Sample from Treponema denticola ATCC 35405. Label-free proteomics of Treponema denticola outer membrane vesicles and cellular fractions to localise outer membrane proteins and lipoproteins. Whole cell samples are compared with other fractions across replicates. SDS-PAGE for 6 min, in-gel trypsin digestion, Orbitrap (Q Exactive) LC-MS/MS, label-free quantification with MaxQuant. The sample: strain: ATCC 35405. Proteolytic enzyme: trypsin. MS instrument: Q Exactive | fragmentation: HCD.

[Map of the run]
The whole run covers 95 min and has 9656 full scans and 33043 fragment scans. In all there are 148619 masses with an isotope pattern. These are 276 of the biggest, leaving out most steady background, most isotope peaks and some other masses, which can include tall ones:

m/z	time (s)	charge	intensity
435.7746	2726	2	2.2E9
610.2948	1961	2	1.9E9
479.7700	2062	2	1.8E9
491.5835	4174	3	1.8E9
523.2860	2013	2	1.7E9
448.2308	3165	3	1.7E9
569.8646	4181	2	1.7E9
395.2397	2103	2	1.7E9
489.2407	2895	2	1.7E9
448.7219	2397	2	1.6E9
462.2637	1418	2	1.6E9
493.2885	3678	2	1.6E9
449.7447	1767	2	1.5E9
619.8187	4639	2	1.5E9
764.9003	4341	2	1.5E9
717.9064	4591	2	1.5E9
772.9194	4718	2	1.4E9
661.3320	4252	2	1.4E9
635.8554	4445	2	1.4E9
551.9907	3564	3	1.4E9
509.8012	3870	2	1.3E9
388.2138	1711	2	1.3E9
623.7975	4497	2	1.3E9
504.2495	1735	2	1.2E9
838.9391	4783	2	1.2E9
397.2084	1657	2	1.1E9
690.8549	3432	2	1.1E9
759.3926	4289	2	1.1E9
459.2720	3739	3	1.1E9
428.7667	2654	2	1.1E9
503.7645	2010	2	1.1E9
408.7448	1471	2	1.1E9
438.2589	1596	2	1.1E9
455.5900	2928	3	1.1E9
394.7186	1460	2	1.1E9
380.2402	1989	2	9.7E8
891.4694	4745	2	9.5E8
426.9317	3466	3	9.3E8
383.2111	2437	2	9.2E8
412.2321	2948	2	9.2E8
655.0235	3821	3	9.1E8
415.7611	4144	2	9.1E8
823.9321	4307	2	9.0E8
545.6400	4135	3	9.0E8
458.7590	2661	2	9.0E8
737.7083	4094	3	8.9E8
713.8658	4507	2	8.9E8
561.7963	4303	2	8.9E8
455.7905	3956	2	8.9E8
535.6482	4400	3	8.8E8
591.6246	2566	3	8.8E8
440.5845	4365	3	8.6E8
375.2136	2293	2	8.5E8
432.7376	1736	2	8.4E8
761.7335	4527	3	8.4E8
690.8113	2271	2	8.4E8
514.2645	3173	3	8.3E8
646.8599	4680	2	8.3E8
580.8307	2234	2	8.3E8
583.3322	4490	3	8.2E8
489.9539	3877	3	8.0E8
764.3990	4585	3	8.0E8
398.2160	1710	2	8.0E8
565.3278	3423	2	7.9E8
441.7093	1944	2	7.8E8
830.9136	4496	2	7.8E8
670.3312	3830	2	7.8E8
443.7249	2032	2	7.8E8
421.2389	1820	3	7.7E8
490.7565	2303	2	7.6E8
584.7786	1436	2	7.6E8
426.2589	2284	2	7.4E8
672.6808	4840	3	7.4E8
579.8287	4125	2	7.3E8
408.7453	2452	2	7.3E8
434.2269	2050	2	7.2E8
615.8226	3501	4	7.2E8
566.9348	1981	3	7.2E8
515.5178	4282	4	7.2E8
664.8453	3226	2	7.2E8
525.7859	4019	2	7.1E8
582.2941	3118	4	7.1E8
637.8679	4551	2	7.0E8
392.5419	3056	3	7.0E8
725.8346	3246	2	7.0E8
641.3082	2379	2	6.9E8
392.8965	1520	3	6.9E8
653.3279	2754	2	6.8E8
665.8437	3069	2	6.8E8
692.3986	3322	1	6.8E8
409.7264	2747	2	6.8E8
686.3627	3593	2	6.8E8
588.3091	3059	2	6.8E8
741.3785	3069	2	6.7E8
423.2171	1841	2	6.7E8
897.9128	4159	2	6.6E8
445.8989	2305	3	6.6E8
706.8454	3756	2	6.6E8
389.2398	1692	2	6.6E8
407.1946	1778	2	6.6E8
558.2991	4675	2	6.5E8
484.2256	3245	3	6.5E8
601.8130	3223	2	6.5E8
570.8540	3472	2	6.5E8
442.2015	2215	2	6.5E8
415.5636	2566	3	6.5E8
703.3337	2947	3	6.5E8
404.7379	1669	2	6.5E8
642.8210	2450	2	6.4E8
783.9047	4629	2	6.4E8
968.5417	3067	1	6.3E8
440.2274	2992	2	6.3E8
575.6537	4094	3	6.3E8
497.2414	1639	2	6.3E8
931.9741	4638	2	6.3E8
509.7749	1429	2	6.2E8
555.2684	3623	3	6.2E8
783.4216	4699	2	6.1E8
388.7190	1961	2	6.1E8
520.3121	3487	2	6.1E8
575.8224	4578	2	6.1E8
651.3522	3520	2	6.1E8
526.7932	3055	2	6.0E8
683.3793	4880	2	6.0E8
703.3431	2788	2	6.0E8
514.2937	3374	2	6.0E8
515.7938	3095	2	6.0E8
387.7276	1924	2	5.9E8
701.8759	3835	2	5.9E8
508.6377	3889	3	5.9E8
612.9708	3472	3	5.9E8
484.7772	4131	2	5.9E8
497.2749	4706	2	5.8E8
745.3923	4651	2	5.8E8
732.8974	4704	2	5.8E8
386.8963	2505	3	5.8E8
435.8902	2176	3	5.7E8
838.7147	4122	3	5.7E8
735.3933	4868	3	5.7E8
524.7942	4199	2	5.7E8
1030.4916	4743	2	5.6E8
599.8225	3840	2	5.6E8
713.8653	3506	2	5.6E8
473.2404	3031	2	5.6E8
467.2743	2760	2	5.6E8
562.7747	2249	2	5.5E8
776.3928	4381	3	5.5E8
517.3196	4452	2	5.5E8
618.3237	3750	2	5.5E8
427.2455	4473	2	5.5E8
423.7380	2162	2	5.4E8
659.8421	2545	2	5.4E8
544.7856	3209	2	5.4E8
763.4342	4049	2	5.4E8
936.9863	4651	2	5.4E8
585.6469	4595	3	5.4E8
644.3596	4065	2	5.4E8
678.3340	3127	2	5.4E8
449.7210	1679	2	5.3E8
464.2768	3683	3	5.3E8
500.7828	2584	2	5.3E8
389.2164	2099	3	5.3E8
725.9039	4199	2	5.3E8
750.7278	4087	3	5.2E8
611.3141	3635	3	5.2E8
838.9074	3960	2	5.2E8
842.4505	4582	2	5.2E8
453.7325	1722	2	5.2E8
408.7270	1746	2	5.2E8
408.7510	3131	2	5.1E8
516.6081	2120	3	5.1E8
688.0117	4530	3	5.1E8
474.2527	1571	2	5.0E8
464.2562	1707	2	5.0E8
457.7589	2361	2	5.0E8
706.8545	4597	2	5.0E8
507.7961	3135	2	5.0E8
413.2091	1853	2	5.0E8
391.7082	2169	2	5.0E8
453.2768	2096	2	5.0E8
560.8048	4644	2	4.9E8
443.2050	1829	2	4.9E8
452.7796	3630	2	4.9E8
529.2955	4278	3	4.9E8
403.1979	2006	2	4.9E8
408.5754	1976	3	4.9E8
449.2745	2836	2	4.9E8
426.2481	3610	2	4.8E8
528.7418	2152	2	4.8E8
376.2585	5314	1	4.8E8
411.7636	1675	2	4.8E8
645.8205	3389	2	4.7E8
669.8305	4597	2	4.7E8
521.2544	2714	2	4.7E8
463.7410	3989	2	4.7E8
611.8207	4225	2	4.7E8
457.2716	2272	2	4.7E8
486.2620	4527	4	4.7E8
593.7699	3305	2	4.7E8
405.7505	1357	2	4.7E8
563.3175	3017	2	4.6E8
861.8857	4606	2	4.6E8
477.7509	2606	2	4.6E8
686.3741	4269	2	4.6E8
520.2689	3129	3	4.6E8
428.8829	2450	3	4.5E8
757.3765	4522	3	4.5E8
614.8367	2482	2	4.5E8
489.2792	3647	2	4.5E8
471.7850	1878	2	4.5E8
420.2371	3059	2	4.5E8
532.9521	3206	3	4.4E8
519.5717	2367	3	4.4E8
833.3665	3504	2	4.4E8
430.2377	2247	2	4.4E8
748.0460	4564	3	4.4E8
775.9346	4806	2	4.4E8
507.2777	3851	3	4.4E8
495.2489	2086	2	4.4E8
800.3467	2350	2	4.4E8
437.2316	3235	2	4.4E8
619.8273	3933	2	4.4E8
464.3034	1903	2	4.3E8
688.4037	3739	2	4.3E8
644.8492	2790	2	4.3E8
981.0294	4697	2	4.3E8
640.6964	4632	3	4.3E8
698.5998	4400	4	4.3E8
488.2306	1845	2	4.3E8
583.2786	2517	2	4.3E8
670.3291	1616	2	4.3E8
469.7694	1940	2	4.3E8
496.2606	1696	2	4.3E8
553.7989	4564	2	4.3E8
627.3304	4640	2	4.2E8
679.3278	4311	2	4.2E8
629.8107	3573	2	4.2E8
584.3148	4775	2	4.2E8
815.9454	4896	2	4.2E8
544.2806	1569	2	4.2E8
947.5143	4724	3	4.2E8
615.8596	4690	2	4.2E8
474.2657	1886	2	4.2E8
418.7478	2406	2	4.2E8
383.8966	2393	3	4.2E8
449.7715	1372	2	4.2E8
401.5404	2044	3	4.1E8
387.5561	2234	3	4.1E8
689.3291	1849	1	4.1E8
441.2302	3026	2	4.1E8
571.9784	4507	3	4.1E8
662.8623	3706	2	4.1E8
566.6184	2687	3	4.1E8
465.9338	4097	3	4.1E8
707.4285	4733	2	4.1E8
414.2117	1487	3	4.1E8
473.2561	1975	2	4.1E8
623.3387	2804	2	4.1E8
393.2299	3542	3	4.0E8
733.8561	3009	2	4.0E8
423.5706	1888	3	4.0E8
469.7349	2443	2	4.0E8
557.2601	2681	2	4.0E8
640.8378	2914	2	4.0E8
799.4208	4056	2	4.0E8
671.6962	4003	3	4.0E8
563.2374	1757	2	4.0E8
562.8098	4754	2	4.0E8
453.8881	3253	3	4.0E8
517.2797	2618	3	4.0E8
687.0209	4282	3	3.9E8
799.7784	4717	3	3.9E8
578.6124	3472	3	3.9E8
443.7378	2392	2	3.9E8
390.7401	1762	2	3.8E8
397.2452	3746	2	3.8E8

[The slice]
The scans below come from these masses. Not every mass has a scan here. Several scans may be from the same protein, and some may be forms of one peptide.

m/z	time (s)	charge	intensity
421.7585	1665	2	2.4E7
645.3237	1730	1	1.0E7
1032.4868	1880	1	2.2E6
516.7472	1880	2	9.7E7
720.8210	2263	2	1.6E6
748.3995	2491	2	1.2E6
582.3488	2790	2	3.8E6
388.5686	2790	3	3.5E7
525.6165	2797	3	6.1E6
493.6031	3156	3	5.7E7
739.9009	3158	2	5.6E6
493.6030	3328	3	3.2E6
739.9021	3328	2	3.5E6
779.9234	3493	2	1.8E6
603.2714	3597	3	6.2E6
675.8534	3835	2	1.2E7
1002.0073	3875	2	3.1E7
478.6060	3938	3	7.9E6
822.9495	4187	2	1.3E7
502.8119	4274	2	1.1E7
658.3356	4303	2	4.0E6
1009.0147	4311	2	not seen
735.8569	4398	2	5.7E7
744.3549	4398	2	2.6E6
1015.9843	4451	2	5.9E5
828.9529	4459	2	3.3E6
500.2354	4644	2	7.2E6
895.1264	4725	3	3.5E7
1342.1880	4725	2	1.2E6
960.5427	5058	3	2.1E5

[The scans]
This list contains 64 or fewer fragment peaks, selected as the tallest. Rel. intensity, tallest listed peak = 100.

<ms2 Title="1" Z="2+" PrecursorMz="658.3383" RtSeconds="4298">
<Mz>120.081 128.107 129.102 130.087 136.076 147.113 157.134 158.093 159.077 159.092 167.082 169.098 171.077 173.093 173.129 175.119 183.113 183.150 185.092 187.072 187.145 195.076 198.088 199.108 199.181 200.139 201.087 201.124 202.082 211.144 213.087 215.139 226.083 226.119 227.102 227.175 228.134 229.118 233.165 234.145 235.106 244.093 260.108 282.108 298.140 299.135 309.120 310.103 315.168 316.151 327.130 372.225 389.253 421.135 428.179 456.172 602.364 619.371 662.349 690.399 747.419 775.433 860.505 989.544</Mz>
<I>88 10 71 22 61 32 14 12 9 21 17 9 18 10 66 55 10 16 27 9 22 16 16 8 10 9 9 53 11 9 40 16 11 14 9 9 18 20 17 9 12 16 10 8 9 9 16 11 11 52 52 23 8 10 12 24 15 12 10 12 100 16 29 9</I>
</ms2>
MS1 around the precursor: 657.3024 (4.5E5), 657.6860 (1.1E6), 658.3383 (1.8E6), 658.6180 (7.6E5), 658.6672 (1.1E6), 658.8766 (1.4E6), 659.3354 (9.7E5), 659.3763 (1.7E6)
Best candidate: [Delta:H(2)C(2)]-EGNEIGAMVTLR (high, 85%)
From: Large ribosomal subunit protein uL5 (rplE, Q73PM0)
Peak labels:
y1-NH3	158.093
y1	175.119
a2	185.092
b2-H2O	195.076
b2	213.087
internal GAM	260.108
a3	299.135
b3-H2O	309.120
b3-NH3	310.103
b3	327.130
y3-NH3	372.225
y3	389.253
a4	428.179
b4	456.172
y6	690.399
y7	747.419
y8	860.505
y9	989.544

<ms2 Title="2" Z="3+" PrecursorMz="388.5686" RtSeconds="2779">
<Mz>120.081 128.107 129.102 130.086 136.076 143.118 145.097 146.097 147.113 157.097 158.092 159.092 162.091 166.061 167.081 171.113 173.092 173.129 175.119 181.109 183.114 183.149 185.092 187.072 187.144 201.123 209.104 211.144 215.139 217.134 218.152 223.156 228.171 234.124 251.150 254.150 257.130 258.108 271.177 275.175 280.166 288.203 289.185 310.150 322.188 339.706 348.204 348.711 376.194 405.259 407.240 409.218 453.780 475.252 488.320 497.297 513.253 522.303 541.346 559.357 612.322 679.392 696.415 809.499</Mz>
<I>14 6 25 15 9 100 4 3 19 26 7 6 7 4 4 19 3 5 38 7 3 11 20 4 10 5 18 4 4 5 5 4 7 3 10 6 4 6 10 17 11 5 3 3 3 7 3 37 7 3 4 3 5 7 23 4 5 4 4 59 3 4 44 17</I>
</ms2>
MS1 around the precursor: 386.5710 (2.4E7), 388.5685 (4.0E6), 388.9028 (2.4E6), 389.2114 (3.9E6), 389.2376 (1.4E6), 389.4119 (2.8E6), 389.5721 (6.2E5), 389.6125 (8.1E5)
Best candidate: AVSPLHATVLR (very high, 99%)
From: TrkA domain protein (TDE_0313, Q73QY0)
Peak labels:
a2	143.118
internal AT-CO	145.097
internal SP-CO	157.097
y1-NH3	158.092
internal SP-H2O	167.081
b2	171.113
internal AT	173.092
internal TV-CO	173.129
y1	175.119
internal HA-CO	181.109
internal TV-H2O	183.114
internal PL-CO	183.149
internal SP	185.092
internal TV	201.123
internal HA	209.104
internal PL	211.144
internal LH-CO	223.156
internal LH	251.150
y2-NH3	271.177
y2	288.203
internal HAT	310.150
internal LHA	322.188
y6-H2O++	339.706
internal PLH	348.204
y6++	348.711
internal HATV	409.218
y8++	453.780
y4	488.320
y9++	497.297
y5-H2O	541.346
y5	559.357
y6-NH3	679.392
y6	696.415
y7	809.499

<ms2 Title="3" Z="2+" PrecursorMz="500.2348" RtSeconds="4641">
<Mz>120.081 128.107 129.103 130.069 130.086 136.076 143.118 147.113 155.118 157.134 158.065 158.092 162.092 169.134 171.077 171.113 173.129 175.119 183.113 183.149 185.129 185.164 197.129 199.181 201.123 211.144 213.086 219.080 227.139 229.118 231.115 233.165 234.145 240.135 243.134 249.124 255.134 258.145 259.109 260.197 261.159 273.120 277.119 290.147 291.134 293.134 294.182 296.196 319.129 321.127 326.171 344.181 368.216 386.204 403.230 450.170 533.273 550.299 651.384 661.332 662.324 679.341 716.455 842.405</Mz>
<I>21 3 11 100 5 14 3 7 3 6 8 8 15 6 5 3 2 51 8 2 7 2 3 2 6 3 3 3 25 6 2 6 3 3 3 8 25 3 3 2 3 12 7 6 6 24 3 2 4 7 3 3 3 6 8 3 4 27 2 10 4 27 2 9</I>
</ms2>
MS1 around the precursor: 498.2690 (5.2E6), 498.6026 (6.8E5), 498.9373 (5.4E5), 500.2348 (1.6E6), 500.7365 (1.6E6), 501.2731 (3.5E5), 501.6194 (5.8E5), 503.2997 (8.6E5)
Best candidate: [Delta:H(2)C(2)]-MYEFLDR (high, 90%)
From: Large ribosomal subunit protein uL5 (rplE, Q73PM0)
Peak labels:
immonium F	120.081
a1	130.069
immonium Y	136.076
b1	158.065
y1-NH3	158.092
y1	175.119
internal LD-CO	201.123
internal LD	229.118
internal FL-CO	233.165
internal EF-CO	249.124
internal EF-H2O	259.109
internal FL	261.159
y2-NH3	273.120
internal EF	277.119
y2	290.147
a2	293.134
b2	321.127
y3-NH3	386.204
y3	403.230
b3	450.170
y4-NH3	533.273
y4	550.299
y5-H2O	661.332
y5	679.341
y6	842.405

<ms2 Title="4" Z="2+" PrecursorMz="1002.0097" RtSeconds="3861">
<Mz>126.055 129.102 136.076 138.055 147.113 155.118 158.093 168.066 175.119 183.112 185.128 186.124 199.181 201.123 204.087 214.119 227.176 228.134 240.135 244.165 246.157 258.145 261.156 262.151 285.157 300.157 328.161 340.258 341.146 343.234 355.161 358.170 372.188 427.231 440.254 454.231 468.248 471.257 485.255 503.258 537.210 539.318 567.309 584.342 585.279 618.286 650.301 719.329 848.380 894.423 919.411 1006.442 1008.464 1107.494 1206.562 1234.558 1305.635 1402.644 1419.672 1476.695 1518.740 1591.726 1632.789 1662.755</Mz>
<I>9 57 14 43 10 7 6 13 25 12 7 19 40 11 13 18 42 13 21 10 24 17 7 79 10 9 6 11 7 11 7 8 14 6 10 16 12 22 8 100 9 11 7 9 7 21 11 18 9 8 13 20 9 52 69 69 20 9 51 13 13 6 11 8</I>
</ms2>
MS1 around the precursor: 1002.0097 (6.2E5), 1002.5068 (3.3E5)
Best candidate: ISGLNVNVVTSAETDQEAR (very high, 99%)
From: Large ribosomal subunit protein uL5 (rplE, Q73PM0)
Peak labels:
y1-NH3	158.093
y1	175.119
b2-H2O	183.112
internal NV-CO	186.124
b2	201.123
internal NV	214.119
internal LN	228.134
b3-H2O	240.135
y2	246.157
b3	258.145
internal GLN	285.157
internal NVN	328.161
y3-NH3	358.170
internal SGLN	372.188
internal NVNV	427.231
b5-NH3	468.248
y4	503.258
b6-NH3	567.309
b6	584.342
y5	618.286
y6	719.329
y7	848.380
y8	919.411
y9	1006.442
y10	1107.494
y11	1206.562
y12	1305.635
y13-NH3	1402.644
y13	1419.672
y14	1518.740
y15	1632.789

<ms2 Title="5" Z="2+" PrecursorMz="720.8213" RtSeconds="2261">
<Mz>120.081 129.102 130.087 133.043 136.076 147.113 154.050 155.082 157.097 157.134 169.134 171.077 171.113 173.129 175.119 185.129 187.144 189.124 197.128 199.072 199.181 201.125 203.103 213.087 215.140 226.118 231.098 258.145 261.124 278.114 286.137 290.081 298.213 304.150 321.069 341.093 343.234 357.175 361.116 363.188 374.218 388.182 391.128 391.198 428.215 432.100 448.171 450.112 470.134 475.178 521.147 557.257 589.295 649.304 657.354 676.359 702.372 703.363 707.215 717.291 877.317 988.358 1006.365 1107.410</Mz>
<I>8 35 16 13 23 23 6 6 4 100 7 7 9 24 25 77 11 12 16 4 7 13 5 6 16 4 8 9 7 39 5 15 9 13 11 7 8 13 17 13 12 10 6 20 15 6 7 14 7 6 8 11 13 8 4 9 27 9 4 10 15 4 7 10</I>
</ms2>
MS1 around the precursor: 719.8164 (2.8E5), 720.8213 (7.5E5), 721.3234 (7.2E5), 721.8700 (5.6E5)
Best candidate: no reliable match

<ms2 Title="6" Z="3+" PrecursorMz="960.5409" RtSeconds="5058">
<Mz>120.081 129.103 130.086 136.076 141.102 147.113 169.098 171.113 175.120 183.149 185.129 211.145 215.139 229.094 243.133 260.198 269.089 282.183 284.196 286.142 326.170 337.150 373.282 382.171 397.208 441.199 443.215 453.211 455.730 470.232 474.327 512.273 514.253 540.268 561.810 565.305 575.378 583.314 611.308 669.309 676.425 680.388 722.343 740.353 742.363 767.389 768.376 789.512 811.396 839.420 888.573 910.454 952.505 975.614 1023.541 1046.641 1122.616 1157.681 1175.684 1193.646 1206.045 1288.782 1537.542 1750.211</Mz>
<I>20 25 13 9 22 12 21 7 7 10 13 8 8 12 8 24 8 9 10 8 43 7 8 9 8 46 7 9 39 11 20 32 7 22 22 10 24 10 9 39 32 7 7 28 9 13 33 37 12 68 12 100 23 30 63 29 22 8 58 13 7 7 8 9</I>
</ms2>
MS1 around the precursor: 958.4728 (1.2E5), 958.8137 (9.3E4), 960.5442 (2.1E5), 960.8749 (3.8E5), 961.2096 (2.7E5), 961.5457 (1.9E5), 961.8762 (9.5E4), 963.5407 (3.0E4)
Best candidate: APLDDVEVAIVAIGNNIEASVLTTTLLK (very high, 99%)
From: TrkA domain protein (TDE_0313, Q73QY0)
Peak labels:
y1-H2O	129.103
y1-NH3	130.086
a2	141.102
y1	147.113
b2	169.098
internal VA	171.113
internal PL-CO	183.149
internal AI	185.129
internal PL	211.145
internal LT	215.139
internal NN	229.094
internal IE	243.133
y2	260.198
b3	282.183
internal VAI	284.196
internal PLD	326.170
y3	373.282
b4	397.208
internal PLDD	441.199
internal LDDV	443.215
y4	474.327
internal PLDDV	540.268
y5	575.378
a6	583.314
b6	611.308
internal PLDDVE	669.309
y6	676.425
b7-H2O	722.343
b7	740.353
y7	789.512
b8	839.420
y8	888.573
b9	910.454
y9	975.614
b10	1023.541
y10	1046.641
b11	1122.616
y11-H2O	1157.681
y11	1175.684
b12	1193.646
y12	1288.782

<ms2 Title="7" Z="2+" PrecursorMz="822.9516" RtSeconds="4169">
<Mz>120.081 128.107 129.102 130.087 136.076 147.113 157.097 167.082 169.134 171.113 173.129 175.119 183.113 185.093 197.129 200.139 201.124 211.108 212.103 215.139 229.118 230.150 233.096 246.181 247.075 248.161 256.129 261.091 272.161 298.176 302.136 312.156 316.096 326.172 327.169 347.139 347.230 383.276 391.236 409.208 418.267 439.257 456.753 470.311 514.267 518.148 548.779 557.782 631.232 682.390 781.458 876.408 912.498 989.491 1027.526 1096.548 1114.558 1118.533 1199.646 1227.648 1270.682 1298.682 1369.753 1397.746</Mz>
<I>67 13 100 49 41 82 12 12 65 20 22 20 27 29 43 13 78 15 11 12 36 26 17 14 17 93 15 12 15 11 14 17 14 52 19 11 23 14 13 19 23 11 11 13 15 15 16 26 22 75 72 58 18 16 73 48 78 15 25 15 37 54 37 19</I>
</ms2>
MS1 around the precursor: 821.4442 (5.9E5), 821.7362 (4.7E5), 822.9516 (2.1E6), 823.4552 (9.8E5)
Best candidate: RLISPDVMDSIAVTK (very high, 99%)
From: TrkA domain protein (TDE_0313, Q73QY0)
Peak labels:
y1-H2O	129.102
y1-NH3	130.087
y1	147.113
internal SP-CO	157.097
internal SP-H2O	167.082
internal AV	171.113
internal IS-CO	173.129
internal IS-H2O	183.113
internal SP	185.093
internal IS	201.124
y2-H2O	230.150
internal MD	247.075
y2	248.161
internal SIA	272.161
internal ISP	298.176
internal PDV	312.156
y3	347.230
b3	383.276
b7++	391.236
y4	418.267
b8++	456.753
b4	470.311
b9++	514.267
b10-H2O++	548.779
b10++	557.782
b6	682.390
b7	781.458
b8	912.498
b9	1027.526
b10-H2O	1096.548
b10	1114.558
a11	1199.646
b11	1227.648
a12	1270.682
b12	1298.682
a13	1369.753
b13	1397.746

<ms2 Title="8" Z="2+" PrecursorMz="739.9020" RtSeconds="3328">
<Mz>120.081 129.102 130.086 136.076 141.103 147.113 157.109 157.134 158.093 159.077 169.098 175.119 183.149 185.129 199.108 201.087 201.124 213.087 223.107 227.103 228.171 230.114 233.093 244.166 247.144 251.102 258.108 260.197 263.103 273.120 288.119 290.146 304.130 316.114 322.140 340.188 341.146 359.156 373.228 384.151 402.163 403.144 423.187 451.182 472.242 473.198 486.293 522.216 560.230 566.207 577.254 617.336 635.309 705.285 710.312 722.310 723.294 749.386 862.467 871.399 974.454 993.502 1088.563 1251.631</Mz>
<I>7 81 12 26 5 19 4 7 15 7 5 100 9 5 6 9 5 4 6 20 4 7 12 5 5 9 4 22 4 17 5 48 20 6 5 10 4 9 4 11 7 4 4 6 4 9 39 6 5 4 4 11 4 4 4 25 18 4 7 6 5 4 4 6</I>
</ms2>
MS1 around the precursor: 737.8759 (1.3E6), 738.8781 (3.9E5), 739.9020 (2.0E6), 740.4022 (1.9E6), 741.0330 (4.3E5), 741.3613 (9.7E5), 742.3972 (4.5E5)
Best candidate: KVYTEQIMPELK (very high, 99%)
From: Large ribosomal subunit protein uL5 (rplE, Q73PM0)
Peak labels:
y1-H2O	129.102
y1-NH3	130.086
immonium Y	136.076
y1	147.113
b2	228.171
y2	260.197
internal PEL	340.188
internal TEQ-H2O	341.146
internal TEQ	359.156
b3-H2O	373.228
internal TEQI	472.242
y4	486.293
y5	617.336
b6	749.386
b7	862.467
b8	993.502
y9	1088.563
y10	1251.631

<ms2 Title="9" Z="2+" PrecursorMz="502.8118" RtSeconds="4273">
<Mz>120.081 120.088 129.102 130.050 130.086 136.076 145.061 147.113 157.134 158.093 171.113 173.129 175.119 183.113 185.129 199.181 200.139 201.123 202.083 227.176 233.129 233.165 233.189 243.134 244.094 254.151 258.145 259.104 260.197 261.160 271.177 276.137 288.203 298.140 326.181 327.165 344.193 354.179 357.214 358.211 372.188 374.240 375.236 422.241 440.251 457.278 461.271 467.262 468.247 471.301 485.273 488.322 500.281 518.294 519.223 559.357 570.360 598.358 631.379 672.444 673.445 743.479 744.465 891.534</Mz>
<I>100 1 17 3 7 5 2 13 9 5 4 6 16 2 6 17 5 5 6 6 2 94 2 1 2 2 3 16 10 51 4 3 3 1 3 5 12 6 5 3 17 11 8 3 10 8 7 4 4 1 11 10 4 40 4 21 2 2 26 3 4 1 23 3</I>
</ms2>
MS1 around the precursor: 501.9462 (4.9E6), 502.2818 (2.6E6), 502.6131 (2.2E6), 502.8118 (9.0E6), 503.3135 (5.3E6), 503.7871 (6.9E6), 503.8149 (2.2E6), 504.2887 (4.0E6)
Best candidate: LFLIGSNIK (very high, 99%)
From: TrkA domain protein (TDE_0313, Q73QY0)
Peak labels:
immonium F	120.081
y1-H2O	129.102
y1-NH3	130.086
internal GS	145.061
y1	147.113
internal IG	171.113
internal LI-CO	199.181
internal SN	202.083
internal LI	227.176
a2	233.165
internal IGS	258.145
internal GSN	259.104
y2	260.197
b2	261.160
y3-NH3	357.214
internal IGSN	372.188
b3	374.240
y4	461.271
y5-H2O	500.281
y5	518.294
b6	631.379
y7	744.465
y8	891.534

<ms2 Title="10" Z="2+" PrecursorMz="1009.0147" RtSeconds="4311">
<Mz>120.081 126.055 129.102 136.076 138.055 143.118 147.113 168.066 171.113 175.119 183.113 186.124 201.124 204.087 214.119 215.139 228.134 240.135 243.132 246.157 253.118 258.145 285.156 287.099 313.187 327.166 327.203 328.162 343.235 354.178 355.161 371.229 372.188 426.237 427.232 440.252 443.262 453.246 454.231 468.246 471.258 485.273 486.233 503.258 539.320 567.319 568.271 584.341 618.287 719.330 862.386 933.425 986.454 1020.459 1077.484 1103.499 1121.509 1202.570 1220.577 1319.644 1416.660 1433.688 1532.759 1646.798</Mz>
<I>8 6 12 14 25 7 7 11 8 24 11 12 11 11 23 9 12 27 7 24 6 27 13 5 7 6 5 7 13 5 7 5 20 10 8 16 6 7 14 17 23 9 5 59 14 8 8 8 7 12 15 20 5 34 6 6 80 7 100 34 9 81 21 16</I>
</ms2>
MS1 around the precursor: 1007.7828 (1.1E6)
Compared with scan 4, the neutral mass is about 14.01 Da heavier. The peaks in common include scan 4's b2, b3, b6, y1, y2, y4, y5 and y6. Shifted by that mass: that scan's y7 to 862.386, y8 to 933.425, y9 to 1020.459, y10 to 1121.509, y11 to 1220.577.
Best candidate: ISGLNVNVVTSAE[Methyl]TDQEAR (high, 90%)
From: Large ribosomal subunit protein uL5 (rplE, Q73PM0)
Peak labels:
internal GL-CO	143.118
internal GL	171.113
y1	175.119
b2-H2O	183.113
internal NV-CO	186.124
b2	201.124
internal NV	214.119
internal LN	228.134
b3-H2O	240.135
y2	246.157
b3	258.145
internal GLN	285.156
internal VNV	313.187
internal LNV	327.203
internal NVN	328.162
a4	343.235
b4	371.229
internal SGLN	372.188
internal NVNV	427.232
b5-NH3	468.246
b5	485.273
y4-NH3	486.233
y4	503.258
b6-NH3	567.319
b6	584.341
y5	618.287
y6	719.330
y7	862.386
y8	933.425
y9	1020.459
y10-H2O	1103.499
y10	1121.509
y11-H2O	1202.570
y11	1220.577
y12	1319.644
y13-NH3	1416.660
y13	1433.688
y14	1532.759
y15	1646.798

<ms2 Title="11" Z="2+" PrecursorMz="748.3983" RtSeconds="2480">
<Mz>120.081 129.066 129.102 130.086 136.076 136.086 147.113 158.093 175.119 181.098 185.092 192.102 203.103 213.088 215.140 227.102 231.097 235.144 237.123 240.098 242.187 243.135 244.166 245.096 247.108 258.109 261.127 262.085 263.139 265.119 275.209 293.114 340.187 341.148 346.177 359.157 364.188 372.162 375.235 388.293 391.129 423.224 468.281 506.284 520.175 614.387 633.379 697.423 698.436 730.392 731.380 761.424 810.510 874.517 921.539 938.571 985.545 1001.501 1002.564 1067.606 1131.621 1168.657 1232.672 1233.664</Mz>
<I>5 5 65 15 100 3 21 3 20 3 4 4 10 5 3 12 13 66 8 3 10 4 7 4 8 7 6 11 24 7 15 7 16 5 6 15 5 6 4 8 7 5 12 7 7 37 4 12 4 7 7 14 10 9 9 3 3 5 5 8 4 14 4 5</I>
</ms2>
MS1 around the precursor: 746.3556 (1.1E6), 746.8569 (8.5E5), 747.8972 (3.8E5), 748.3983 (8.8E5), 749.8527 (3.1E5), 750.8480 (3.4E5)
Best candidate: VYTEQIM[Oxidation]PELKK via the M+1 peak (very high, 99%)
From: Large ribosomal subunit protein uL5 (rplE, Q73PM0)
Peak labels:
y1-H2O	129.102
y1-NH3	130.086
immonium Y	136.076
y1	147.113
internal TE-CO	203.103
internal TE-H2O	213.088
internal EL-CO	215.140
internal PE	227.102
internal TE	231.097
a2	235.144
internal YT-CO	237.123
internal EQ-H2O	240.098
internal LK	242.187
internal EL	243.135
internal M[Oxidation]P	245.096
internal YT-H2O	247.108
internal EQ	258.109
internal IM[Oxidation]	261.127
b2	263.139
internal YT	265.119
y2	275.209
internal PEL	340.187
internal TEQ-H2O	341.148
b3-H2O	346.177
internal TEQ	359.157
b3	364.188
y3	388.293
internal PELK	468.281
y5	614.387
y6-CH4SO	697.423
y6	761.424
y7-CH4SO	810.510
y7	874.517
y8-CH4SO	938.571
y8-NH3	985.545
y8	1002.564
y9-CH4SO	1067.606
y9	1131.621
y10-CH4SO	1168.657
y10	1232.672
y10 isotope	1233.664

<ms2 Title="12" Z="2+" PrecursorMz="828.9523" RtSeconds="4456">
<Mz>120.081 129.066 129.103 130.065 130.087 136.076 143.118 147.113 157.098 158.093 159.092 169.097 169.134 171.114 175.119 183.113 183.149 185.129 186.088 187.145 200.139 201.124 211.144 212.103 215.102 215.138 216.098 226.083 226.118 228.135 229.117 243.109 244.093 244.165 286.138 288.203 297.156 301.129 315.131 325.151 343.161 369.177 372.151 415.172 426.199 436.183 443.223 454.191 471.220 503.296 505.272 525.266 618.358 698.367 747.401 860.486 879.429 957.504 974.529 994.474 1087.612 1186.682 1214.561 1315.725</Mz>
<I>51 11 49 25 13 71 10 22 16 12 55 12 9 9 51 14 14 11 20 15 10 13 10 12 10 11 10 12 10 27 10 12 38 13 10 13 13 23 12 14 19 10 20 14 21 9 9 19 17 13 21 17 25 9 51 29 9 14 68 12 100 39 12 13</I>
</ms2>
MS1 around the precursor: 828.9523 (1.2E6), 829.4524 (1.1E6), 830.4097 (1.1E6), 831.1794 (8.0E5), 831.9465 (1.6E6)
Best candidate: VGANEVLNIEISAATR (very high, 99%)
From: TrkA domain protein (TDE_0313, Q73QY0)
Peak labels:
internal GA	129.066
a2	129.103
b2	157.098
y1-NH3	158.093
y1	175.119
internal IS-H2O	183.113
internal AN	186.088
a3	200.139
internal IS	201.124
internal NE-CO	216.098
internal NE-H2O	226.083
b3	228.135
internal EV	229.117
internal GAN	243.109
internal NE	244.093
internal ANE	315.131
b4-NH3	325.151
internal NEV	343.161
internal GANE	372.151
a5	443.223
b5-NH3	454.191
b5	471.220
y5	505.272
y6	618.358
y7	747.401
y8	860.486
y9-NH3	957.504
y9	974.529
y10	1087.612
y11	1186.682
y12	1315.725

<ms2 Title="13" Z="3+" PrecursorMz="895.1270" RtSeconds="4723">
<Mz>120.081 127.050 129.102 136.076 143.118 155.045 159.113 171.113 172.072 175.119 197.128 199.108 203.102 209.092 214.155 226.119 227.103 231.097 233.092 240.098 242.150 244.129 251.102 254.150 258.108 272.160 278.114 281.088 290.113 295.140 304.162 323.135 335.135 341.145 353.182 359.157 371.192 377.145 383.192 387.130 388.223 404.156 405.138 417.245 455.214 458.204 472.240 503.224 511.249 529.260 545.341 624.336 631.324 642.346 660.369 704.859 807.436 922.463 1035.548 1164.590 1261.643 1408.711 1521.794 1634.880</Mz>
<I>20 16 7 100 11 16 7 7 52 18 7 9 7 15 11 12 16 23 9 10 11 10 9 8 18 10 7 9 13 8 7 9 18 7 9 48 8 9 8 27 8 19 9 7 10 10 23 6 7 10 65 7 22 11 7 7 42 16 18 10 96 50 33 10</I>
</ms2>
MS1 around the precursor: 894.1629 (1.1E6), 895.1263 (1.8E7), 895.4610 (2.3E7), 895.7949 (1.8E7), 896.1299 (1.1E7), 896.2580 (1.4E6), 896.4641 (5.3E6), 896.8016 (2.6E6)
Best candidate: GNYSVGITEQIIFPEIDFDKIER (very high, 99%)
From: Large ribosomal subunit protein uL5 (rplE, Q73PM0)
Peak labels:
immonium F	120.081
immonium Y	136.076
internal GI-CO	143.118
b2-NH3	155.045
internal GI	171.113
b2	172.072
y1	175.119
internal PE-CO	199.108
internal TE-CO	203.102
internal PE-H2O	209.092
internal QI-CO	214.155
internal PE	227.103
internal TE	231.097
internal YS-H2O	233.092
internal EQ-H2O	240.098
internal QI	242.150
internal DK	244.129
internal YS	251.102
internal GIT-H2O	254.150
internal EQ	258.108
internal GIT	272.160
internal NY	278.114
y2	304.162
b3	335.135
internal TEQ-H2O	341.145
internal EQI-H2O	353.182
internal TEQ	359.157
internal EQI	371.192
b4-H2O	404.156
b4-NH3	405.138
y3	417.245
internal PEID	455.214
internal ITEQ	472.240
b5-H2O	503.224
y4	545.341
y10++	631.324
y5	660.369
y11++	704.859
y6	807.436
y7	922.463
y8	1035.548
y9	1164.590
y10	1261.643
y11	1408.711
y12	1521.794
y13	1634.880

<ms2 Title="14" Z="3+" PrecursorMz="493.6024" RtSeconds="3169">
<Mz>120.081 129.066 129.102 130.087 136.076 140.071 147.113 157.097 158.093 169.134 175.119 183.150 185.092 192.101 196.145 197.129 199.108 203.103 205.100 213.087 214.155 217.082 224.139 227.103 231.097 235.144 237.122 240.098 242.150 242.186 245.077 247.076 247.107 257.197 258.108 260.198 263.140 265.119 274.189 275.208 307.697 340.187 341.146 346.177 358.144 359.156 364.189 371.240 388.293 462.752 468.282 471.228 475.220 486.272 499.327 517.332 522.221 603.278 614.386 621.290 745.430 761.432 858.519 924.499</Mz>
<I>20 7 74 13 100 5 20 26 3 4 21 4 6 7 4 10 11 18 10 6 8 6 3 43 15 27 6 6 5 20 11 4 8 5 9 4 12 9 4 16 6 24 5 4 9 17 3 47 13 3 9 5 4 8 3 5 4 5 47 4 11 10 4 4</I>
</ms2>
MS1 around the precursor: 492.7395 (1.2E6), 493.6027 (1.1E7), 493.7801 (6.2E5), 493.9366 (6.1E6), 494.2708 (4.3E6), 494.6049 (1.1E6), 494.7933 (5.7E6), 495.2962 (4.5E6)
Best candidate: VYTEQIMPELKK (very high, 99%)
From: Large ribosomal subunit protein uL5 (rplE, Q73PM0)
Peak labels:
y1-H2O	129.102
y1-NH3	130.087
immonium Y	136.076
y1	147.113
a2	235.144
y2-H2O	257.197
b2	263.140
y2	275.208
y5++	307.697
internal PEL	340.187
internal TEQ-H2O	341.146
b3-H2O	346.177
internal MPE	358.144
internal TEQ	359.156
b3	364.189
y3	388.293
internal PELK	468.282
internal IMPE	471.228
b4-H2O	475.220
y4-H2O	499.327
y4	517.332
internal YTEQ	522.221
b5-H2O	603.278
y5	614.386
b5	621.290
y6	745.430
y7	858.519

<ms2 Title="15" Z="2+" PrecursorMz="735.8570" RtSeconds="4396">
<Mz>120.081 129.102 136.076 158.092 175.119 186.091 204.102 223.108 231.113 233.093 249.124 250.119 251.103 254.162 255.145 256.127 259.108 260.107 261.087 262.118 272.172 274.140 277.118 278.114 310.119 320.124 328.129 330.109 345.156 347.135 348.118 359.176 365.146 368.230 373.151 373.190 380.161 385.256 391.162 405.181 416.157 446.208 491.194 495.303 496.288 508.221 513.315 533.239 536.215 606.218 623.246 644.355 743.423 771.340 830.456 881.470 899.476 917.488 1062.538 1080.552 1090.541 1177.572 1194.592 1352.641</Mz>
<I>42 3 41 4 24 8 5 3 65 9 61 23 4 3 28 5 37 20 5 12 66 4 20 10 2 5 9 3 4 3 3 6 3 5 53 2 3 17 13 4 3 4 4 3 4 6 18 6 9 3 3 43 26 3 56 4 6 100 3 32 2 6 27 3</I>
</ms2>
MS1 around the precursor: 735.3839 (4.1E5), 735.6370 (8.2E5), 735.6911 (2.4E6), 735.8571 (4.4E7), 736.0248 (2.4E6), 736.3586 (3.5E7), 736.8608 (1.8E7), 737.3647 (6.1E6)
Best candidate: EFNYSSVMQIPR (very high, 99%)
From: Large ribosomal subunit protein uL5 (rplE, Q73PM0)
Peak labels:
immonium F	120.081
immonium Y	136.076
y1-NH3	158.092
y1	175.119
internal YS-CO	223.108
internal YS-H2O	233.093
a2	249.124
internal NY-CO	250.119
internal YS	251.103
y2-H2O	254.162
y2-NH3	255.145
internal SSV-H2O	256.127
b2-H2O	259.108
internal MQ	260.107
internal FN	262.118
y2	272.172
internal SSV	274.140
b2	277.118
internal NY	278.114
internal NYS-H2O	347.135
internal VMQ	359.176
internal NYS	365.146
y3-NH3	368.230
b3-H2O	373.151
internal MQI	373.190
y3	385.256
b3	391.162
internal SSVM	405.181
internal SVMQ	446.208
y4-H2O	495.303
y4-NH3	496.288
y4	513.315
b4-H2O	536.215
b5-H2O	623.246
y5	644.355
y6	743.423
y7	830.456
y8-H2O	899.476
y8	917.488
y9-H2O	1062.538
y9	1080.552
y10-NH3	1177.572
y10	1194.592

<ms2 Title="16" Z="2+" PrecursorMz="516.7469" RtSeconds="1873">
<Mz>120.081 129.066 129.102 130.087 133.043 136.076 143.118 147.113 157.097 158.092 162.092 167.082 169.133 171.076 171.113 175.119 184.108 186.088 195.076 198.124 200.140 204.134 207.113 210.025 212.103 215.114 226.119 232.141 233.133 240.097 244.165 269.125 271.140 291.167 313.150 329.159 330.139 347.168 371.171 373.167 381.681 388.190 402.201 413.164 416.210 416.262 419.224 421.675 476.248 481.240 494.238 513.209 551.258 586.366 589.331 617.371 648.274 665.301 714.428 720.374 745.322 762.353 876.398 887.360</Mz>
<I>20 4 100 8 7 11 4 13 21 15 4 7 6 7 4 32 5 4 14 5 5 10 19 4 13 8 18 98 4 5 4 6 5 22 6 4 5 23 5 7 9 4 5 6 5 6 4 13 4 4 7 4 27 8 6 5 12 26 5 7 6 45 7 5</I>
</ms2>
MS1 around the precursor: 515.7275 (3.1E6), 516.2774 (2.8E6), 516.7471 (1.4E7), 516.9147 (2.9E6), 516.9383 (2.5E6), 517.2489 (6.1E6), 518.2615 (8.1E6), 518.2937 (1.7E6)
Best candidate: GVNPNGFDGR (very high, 99%)
From: Large ribosomal subunit protein uL5 (rplE, Q73PM0)
Peak labels:
immonium F	120.081
a2	129.102
b2	157.097
y1-NH3	158.092
y1	175.119
internal NP-CO	184.108
internal NP	212.103
y2-NH3	215.114
y2	232.141
internal PNG	269.125
b3	271.140
y3-H2O	329.159
y3-NH3	330.139
y3	347.168
y7-NH3++	373.167
y7++	381.681
y4	494.238
y5	551.258
y6-NH3	648.274
y6	665.301
y7-NH3	745.322
y7	762.353
y8	876.398

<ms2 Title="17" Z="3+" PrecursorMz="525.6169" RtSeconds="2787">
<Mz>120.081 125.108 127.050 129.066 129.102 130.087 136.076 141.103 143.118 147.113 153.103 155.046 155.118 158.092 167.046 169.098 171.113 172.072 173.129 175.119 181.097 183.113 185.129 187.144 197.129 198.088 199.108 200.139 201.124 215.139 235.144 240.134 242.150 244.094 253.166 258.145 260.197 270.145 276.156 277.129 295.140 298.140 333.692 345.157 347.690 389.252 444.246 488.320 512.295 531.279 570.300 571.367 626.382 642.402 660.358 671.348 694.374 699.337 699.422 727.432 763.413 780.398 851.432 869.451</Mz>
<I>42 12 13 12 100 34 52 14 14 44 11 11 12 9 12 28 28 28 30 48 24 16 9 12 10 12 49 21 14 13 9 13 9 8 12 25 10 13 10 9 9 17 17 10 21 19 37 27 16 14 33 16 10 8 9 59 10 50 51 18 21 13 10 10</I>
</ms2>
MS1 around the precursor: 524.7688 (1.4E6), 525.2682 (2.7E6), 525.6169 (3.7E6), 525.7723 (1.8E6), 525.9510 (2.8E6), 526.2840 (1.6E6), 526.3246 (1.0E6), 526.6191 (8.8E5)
Best candidate: LREGNEIGAM[Oxidation]VTLR (very high, 99%)
From: Large ribosomal subunit protein uL5 (rplE, Q73PM0)
Peak labels:
y1-NH3	158.092
y1	175.119
b2-NH3	253.166
y3	389.252
y4	488.320
b5	570.300
a6	671.348
b6	699.337
y7	763.413
b8-H2O	851.432
b8	869.451

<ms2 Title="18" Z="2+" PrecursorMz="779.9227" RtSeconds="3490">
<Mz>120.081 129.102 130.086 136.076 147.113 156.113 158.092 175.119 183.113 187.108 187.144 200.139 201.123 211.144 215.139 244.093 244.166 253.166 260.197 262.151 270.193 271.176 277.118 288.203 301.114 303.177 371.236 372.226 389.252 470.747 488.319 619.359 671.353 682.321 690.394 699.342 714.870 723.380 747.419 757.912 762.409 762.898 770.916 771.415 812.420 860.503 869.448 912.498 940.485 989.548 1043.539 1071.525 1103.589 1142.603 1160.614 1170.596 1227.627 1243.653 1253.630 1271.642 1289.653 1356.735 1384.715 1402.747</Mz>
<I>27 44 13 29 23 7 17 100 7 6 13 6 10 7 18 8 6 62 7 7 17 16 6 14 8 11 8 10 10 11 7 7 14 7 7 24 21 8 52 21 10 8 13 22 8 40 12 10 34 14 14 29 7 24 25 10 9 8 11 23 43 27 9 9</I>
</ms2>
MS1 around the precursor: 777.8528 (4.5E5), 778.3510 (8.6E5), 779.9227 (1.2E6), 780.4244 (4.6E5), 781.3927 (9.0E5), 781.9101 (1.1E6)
Against scan 17, the neutral mass is about 16.00 Da lighter. The peaks in common include scan 17's b6, b8, y1, y3 and y4. Moved by the same mass: scan 17's y7 to 747.419.
Best candidate: LREGNEIGAMVTLR (very high, 99%)
From: Large ribosomal subunit protein uL5 (rplE, Q73PM0)
Peak labels:
y1-NH3	158.092
y1	175.119
internal VT-H2O	183.113
internal TL-CO	187.144
internal VT	201.123
internal TL	215.139
internal NE	244.093
b2-NH3	253.166
b2	270.193
y2-NH3	271.176
y2	288.203
internal EGN	301.114
a3	371.236
y3-NH3	372.226
y3	389.252
b9++	470.747
y4	488.319
y5	619.359
a6	671.353
b6-NH3	682.321
y6	690.394
b6	699.342
y13-NH3++	714.870
y13++	723.380
y7	747.419
precursor-H2O++	770.916
precursor-NH3++	771.415
b7	812.420
y8	860.503
b8	869.448
b9	940.485
y9	989.548
b10	1071.525
y10	1103.589
y11-H2O	1142.603
y11	1160.614
b11	1170.596
a12	1243.653
b12-H2O	1253.630
b12	1271.642
y12	1289.653
a13	1356.735
b13	1384.715

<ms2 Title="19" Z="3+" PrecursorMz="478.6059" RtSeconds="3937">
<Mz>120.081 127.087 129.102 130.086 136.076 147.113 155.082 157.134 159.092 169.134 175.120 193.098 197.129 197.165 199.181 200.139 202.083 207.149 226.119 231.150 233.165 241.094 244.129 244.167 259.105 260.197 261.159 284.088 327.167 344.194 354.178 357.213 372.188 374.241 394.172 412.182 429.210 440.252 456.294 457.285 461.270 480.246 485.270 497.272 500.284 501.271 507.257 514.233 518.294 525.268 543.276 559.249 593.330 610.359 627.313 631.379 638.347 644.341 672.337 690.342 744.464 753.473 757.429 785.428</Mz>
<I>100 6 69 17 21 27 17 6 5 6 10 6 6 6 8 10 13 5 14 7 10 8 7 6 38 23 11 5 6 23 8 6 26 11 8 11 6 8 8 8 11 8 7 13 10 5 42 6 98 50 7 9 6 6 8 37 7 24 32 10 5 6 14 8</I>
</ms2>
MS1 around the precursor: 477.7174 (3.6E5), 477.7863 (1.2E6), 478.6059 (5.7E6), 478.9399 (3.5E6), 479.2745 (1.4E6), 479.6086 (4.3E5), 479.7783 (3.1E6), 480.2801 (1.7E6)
Compared with scan 9, the neutral mass is about 429.19 Da heavier. The peaks in common include scan 9's y1, y2, y4, y5 and y7. Moved by the same mass: scan 9's b2 to 690.342 (b6 here).
Best candidate: EGDKLFLIGSNIK (very high, 99%)
From: TrkA domain protein (TDE_0313, Q73QY0)
Peak labels:
immonium F	120.081
y1-H2O	129.102
y1-NH3	130.086
y1	147.113
internal SN	202.083
internal LF-CO	233.165
internal GSN-H2O	241.094
internal DK	244.129
internal GSN	259.105
y2	260.197
internal LF	261.159
b3-H2O	284.088
y3-NH3	357.213
internal IGSN	372.188
y3	374.241
b4-H2O	412.182
y4	461.270
y5-H2O	500.284
y5-NH3	501.271
y5	518.294
b5-H2O	525.268
b5	543.276
y6	631.379
b12++	644.341
b6-H2O	672.337
b6	690.342
y7	744.464
b7-H2O	785.428

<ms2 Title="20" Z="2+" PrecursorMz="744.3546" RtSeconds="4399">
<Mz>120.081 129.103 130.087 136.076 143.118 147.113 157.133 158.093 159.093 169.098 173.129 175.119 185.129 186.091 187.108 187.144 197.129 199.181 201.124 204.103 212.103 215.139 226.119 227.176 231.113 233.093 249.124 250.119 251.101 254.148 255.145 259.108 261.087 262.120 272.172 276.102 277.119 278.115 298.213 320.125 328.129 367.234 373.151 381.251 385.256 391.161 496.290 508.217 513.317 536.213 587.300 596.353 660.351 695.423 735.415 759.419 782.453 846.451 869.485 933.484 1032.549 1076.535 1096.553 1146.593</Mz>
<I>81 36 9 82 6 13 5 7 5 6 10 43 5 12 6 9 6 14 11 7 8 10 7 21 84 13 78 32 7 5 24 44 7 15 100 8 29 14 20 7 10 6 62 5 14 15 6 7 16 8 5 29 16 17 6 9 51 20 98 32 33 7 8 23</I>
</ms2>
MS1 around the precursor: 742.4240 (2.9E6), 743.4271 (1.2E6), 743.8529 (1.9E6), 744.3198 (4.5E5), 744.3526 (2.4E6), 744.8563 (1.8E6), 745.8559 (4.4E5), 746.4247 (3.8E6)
Best candidate: EFNYSSVM[Oxidation]QIPR via the M+1 peak (very high, 99%)
From: Large ribosomal subunit protein uL5 (rplE, Q73PM0)
Peak labels:
immonium F	120.081
immonium Y	136.076
y1-NH3	158.093
internal SV-H2O	169.098
y1	175.119
internal SV	187.108
internal YS-H2O	233.093
a2	249.124
internal NY-CO	250.119
internal YS	251.101
y2-NH3	255.145
b2-H2O	259.108
internal FN	262.120
y2	272.172
internal M[Oxidation]Q	276.102
b2	277.119
internal NY	278.115
b3-H2O	373.151
y3	385.256
b3	391.161
y4-NH3	496.290
y4	513.317
b4-H2O	536.213
y5-CH4SO	596.353
y5	660.351
y6-CH4SO	695.423
y6	759.419
y7-CH4SO	782.453
y7	846.451
y8-CH4SO	869.485
y8	933.484
y9-CH4SO	1032.549
y9	1096.553
y10-CH4SO	1146.593

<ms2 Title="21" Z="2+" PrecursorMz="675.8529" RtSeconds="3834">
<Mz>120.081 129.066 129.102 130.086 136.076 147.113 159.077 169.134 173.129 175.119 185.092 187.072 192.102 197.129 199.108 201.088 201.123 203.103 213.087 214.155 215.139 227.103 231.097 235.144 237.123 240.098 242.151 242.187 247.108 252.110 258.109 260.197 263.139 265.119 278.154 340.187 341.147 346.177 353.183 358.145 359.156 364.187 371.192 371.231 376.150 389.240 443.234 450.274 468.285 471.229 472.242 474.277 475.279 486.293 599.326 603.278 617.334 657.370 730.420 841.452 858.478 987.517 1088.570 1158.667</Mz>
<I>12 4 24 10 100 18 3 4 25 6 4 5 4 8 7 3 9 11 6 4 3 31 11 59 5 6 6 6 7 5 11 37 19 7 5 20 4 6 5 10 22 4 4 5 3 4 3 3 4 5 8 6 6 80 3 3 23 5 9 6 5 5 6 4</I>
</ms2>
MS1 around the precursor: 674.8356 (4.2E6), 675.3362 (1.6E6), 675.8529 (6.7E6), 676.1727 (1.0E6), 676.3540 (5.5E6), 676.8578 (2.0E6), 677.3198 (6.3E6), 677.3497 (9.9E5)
Relative to scan 14, the neutral mass is about 128.09 Da lighter. The peaks in common include that scan's b2, b3 and y1. Shifted by that mass: scan 14's y3 to 260.197 (y2 here), y4 to 389.240 (y3 here), y5 to 486.293 (y4 here), y6 to 617.334 (y5 here), y7 to 730.420 (y6 here).
Best candidate: VYTEQIMPELK (very high, 99%)
From: Large ribosomal subunit protein uL5 (rplE, Q73PM0)
Peak labels:
y1-H2O	129.102
y1-NH3	130.086
immonium Y	136.076
y1	147.113
internal PE-CO	199.108
internal TE-CO	203.103
internal TE-H2O	213.087
internal QI-CO	214.155
internal PE	227.103
internal TE	231.097
a2	235.144
internal YT-CO	237.123
internal EQ-H2O	240.098
internal QI	242.151
y2-H2O	242.187
internal YT-H2O	247.108
internal EQ	258.109
y2	260.197
b2	263.139
internal YT	265.119
internal PEL	340.187
internal TEQ-H2O	341.147
b3-H2O	346.177
internal EQI-H2O	353.183
internal MPE	358.145
internal TEQ	359.156
b3	364.187
internal EQI	371.192
y3-H2O	371.231
y3	389.240
y4-H2O	468.285
internal IMPE	471.229
internal TEQI	472.242
y4	486.293
y5-H2O	599.326
b5-H2O	603.278
y5	617.334
y6	730.420
y7-NH3	841.452
y7	858.478
y8	987.517
y9	1088.570

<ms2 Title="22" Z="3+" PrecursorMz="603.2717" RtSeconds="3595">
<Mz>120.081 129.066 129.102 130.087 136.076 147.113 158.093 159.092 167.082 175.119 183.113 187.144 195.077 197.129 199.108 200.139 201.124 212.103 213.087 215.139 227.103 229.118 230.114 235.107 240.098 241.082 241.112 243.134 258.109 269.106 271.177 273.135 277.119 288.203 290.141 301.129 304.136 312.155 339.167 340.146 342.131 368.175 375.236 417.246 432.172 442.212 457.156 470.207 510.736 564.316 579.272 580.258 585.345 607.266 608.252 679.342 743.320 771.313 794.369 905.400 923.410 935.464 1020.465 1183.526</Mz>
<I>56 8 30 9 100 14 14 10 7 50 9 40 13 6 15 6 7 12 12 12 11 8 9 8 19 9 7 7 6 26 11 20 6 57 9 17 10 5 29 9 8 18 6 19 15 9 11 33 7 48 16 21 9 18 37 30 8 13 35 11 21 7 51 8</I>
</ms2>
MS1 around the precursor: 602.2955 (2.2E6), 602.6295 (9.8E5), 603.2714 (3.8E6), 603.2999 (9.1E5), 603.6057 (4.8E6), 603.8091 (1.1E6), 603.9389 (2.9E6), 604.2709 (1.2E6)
Best candidate: QEVMHYPEDDFELR (very high, 99%)
From: TrkA domain protein (TDE_0313, Q73QY0)
Peak labels:
immonium F	120.081
immonium Y	136.076
y1-NH3	158.093
y1	175.119
internal PE-CO	199.108
internal EV-CO	201.124
internal EL-CO	215.139
internal PE	227.103
internal EV	229.118
a2	230.114
b2-H2O	240.098
b2-NH3	241.082
internal MH-CO	241.112
internal EL	243.134
b2	258.109
internal MH	269.106
y2-NH3	271.177
internal HY-CO	273.135
internal FE	277.119
y2	288.203
internal HY	301.129
b5-H2O++	304.136
b3-H2O	339.167
internal PED	342.131
internal VMH	368.175
y3	417.246
internal MHY	432.172
internal PEDD	457.156
b4-H2O	470.207
y8++	510.736
y4	564.316
b5-H2O	607.266
b5-NH3	608.252
y5	679.342
b6-NH3	771.313
y6	794.369
y7-H2O	905.400
y7	923.410
y8	1020.465
y9	1183.526

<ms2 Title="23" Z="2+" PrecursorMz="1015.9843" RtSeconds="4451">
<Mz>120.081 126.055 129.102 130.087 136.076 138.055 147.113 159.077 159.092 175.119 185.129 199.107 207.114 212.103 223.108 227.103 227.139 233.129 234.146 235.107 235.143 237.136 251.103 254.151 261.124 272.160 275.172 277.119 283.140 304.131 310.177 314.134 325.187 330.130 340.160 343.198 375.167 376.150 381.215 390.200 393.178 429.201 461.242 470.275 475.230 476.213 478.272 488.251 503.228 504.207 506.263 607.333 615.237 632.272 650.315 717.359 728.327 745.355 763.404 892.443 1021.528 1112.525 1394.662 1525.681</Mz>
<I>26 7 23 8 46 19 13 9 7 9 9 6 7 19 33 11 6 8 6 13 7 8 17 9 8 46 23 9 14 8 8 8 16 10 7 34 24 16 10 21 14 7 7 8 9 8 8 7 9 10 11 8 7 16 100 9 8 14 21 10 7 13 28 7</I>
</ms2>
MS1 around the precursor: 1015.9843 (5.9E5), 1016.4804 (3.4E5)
Best candidate: SAIAYMPNAGYELPYDGAK (very high, 99%)
From: TfoX N-terminal domain family protein (TDE_0549, Q73Q94)
Peak labels:
y1-H2O	129.102
y1-NH3	130.087
immonium Y	136.076
y1	147.113
b2	159.077
internal AI	185.129
internal AY-CO	207.114
internal PN	212.103
internal PY-CO	233.129
internal AY	235.107
b3-H2O	254.151
internal PY	261.124
b3	272.160
y3	275.172
internal PNA	283.140
b4-H2O	325.187
internal PNAG	340.160
b4	343.198
internal PYD	376.150
y4	390.200
b5-H2O	488.251
internal PNAGY	503.228
internal PYDGA	504.207
b5	506.263
internal PNAGYE	632.272
y6	650.315
y7	763.404
y8	892.443
y10	1112.525
y13	1394.662

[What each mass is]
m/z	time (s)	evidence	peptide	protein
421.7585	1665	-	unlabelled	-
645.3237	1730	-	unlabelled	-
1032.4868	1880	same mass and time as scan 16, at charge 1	GVNPNGFDGR	rplE
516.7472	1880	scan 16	GVNPNGFDGR	rplE
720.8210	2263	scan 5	unlabelled	-
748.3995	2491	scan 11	VYTEQIM[Oxidation]PELKK via the M+1 peak	rplE
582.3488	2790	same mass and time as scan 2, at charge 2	AVSPLHATVLR	TrkA domain protein (Q73QY0)
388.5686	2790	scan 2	AVSPLHATVLR	TrkA domain protein (Q73QY0)
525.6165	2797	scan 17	LREGNEIGAM[Oxidation]VTLR	rplE
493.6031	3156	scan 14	VYTEQIMPELKK	rplE
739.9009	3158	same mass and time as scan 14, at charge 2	VYTEQIMPELKK	rplE
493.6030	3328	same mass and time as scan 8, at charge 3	KVYTEQIMPELK	rplE
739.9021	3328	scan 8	KVYTEQIMPELK	rplE
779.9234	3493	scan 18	LREGNEIGAMVTLR	rplE
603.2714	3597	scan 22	QEVMHYPEDDFELR	TrkA domain protein (Q73QY0)
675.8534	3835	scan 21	VYTEQIMPELK	rplE
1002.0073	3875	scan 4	ISGLNVNVVTSAETDQEAR	rplE
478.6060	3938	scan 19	EGDKLFLIGSNIK	TrkA domain protein (Q73QY0)
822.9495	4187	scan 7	RLISPDVMDSIAVTK	TrkA domain protein (Q73QY0)
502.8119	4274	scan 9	LFLIGSNIK	TrkA domain protein (Q73QY0)
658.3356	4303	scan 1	[Delta:H(2)C(2)]-EGNEIGAMVTLR	rplE
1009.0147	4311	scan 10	ISGLNVNVVTSAE[Methyl]TDQEAR	rplE
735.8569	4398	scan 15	EFNYSSVMQIPR	rplE
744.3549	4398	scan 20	EFNYSSVM[Oxidation]QIPR via the M+1 peak	rplE
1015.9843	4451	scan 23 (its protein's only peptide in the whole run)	SAIAYMPNAGYELPYDGAK	TfoX N-terminal domain family protein (Q73Q94) (rests on one peptide)
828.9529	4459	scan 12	VGANEVLNIEISAATR	TrkA domain protein (Q73QY0)
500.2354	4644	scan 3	[Delta:H(2)C(2)]-MYEFLDR	rplE
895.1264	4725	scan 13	GNYSVGITEQIIFPEIDFDKIER	rplE
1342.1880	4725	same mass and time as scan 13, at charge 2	GNYSVGITEQIIFPEIDFDKIER	rplE
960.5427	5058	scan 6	APLDDVEVAIVAIGNNIEASVLTTTLLK	TrkA domain protein (Q73QY0)

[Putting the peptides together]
- Scans 1, 3, 4, 8, 10, 11, 13, 14, 15, 16, 17, 18, 20 and 21: 10 peptides of Large ribosomal subunit protein uL5 (rplE, Q73PM0). These scans cover residues 10-34, 83-96, 100-106 and 120-171 of its 183 residues.
- Scans 2, 6, 7, 9, 12, 19 and 22: 7 peptides of TrkA domain protein (TDE_0313, Q73QY0). These scans cover residues 64-91, 102-112, 114-129, 133-147 and 197-223 of its 230 residues.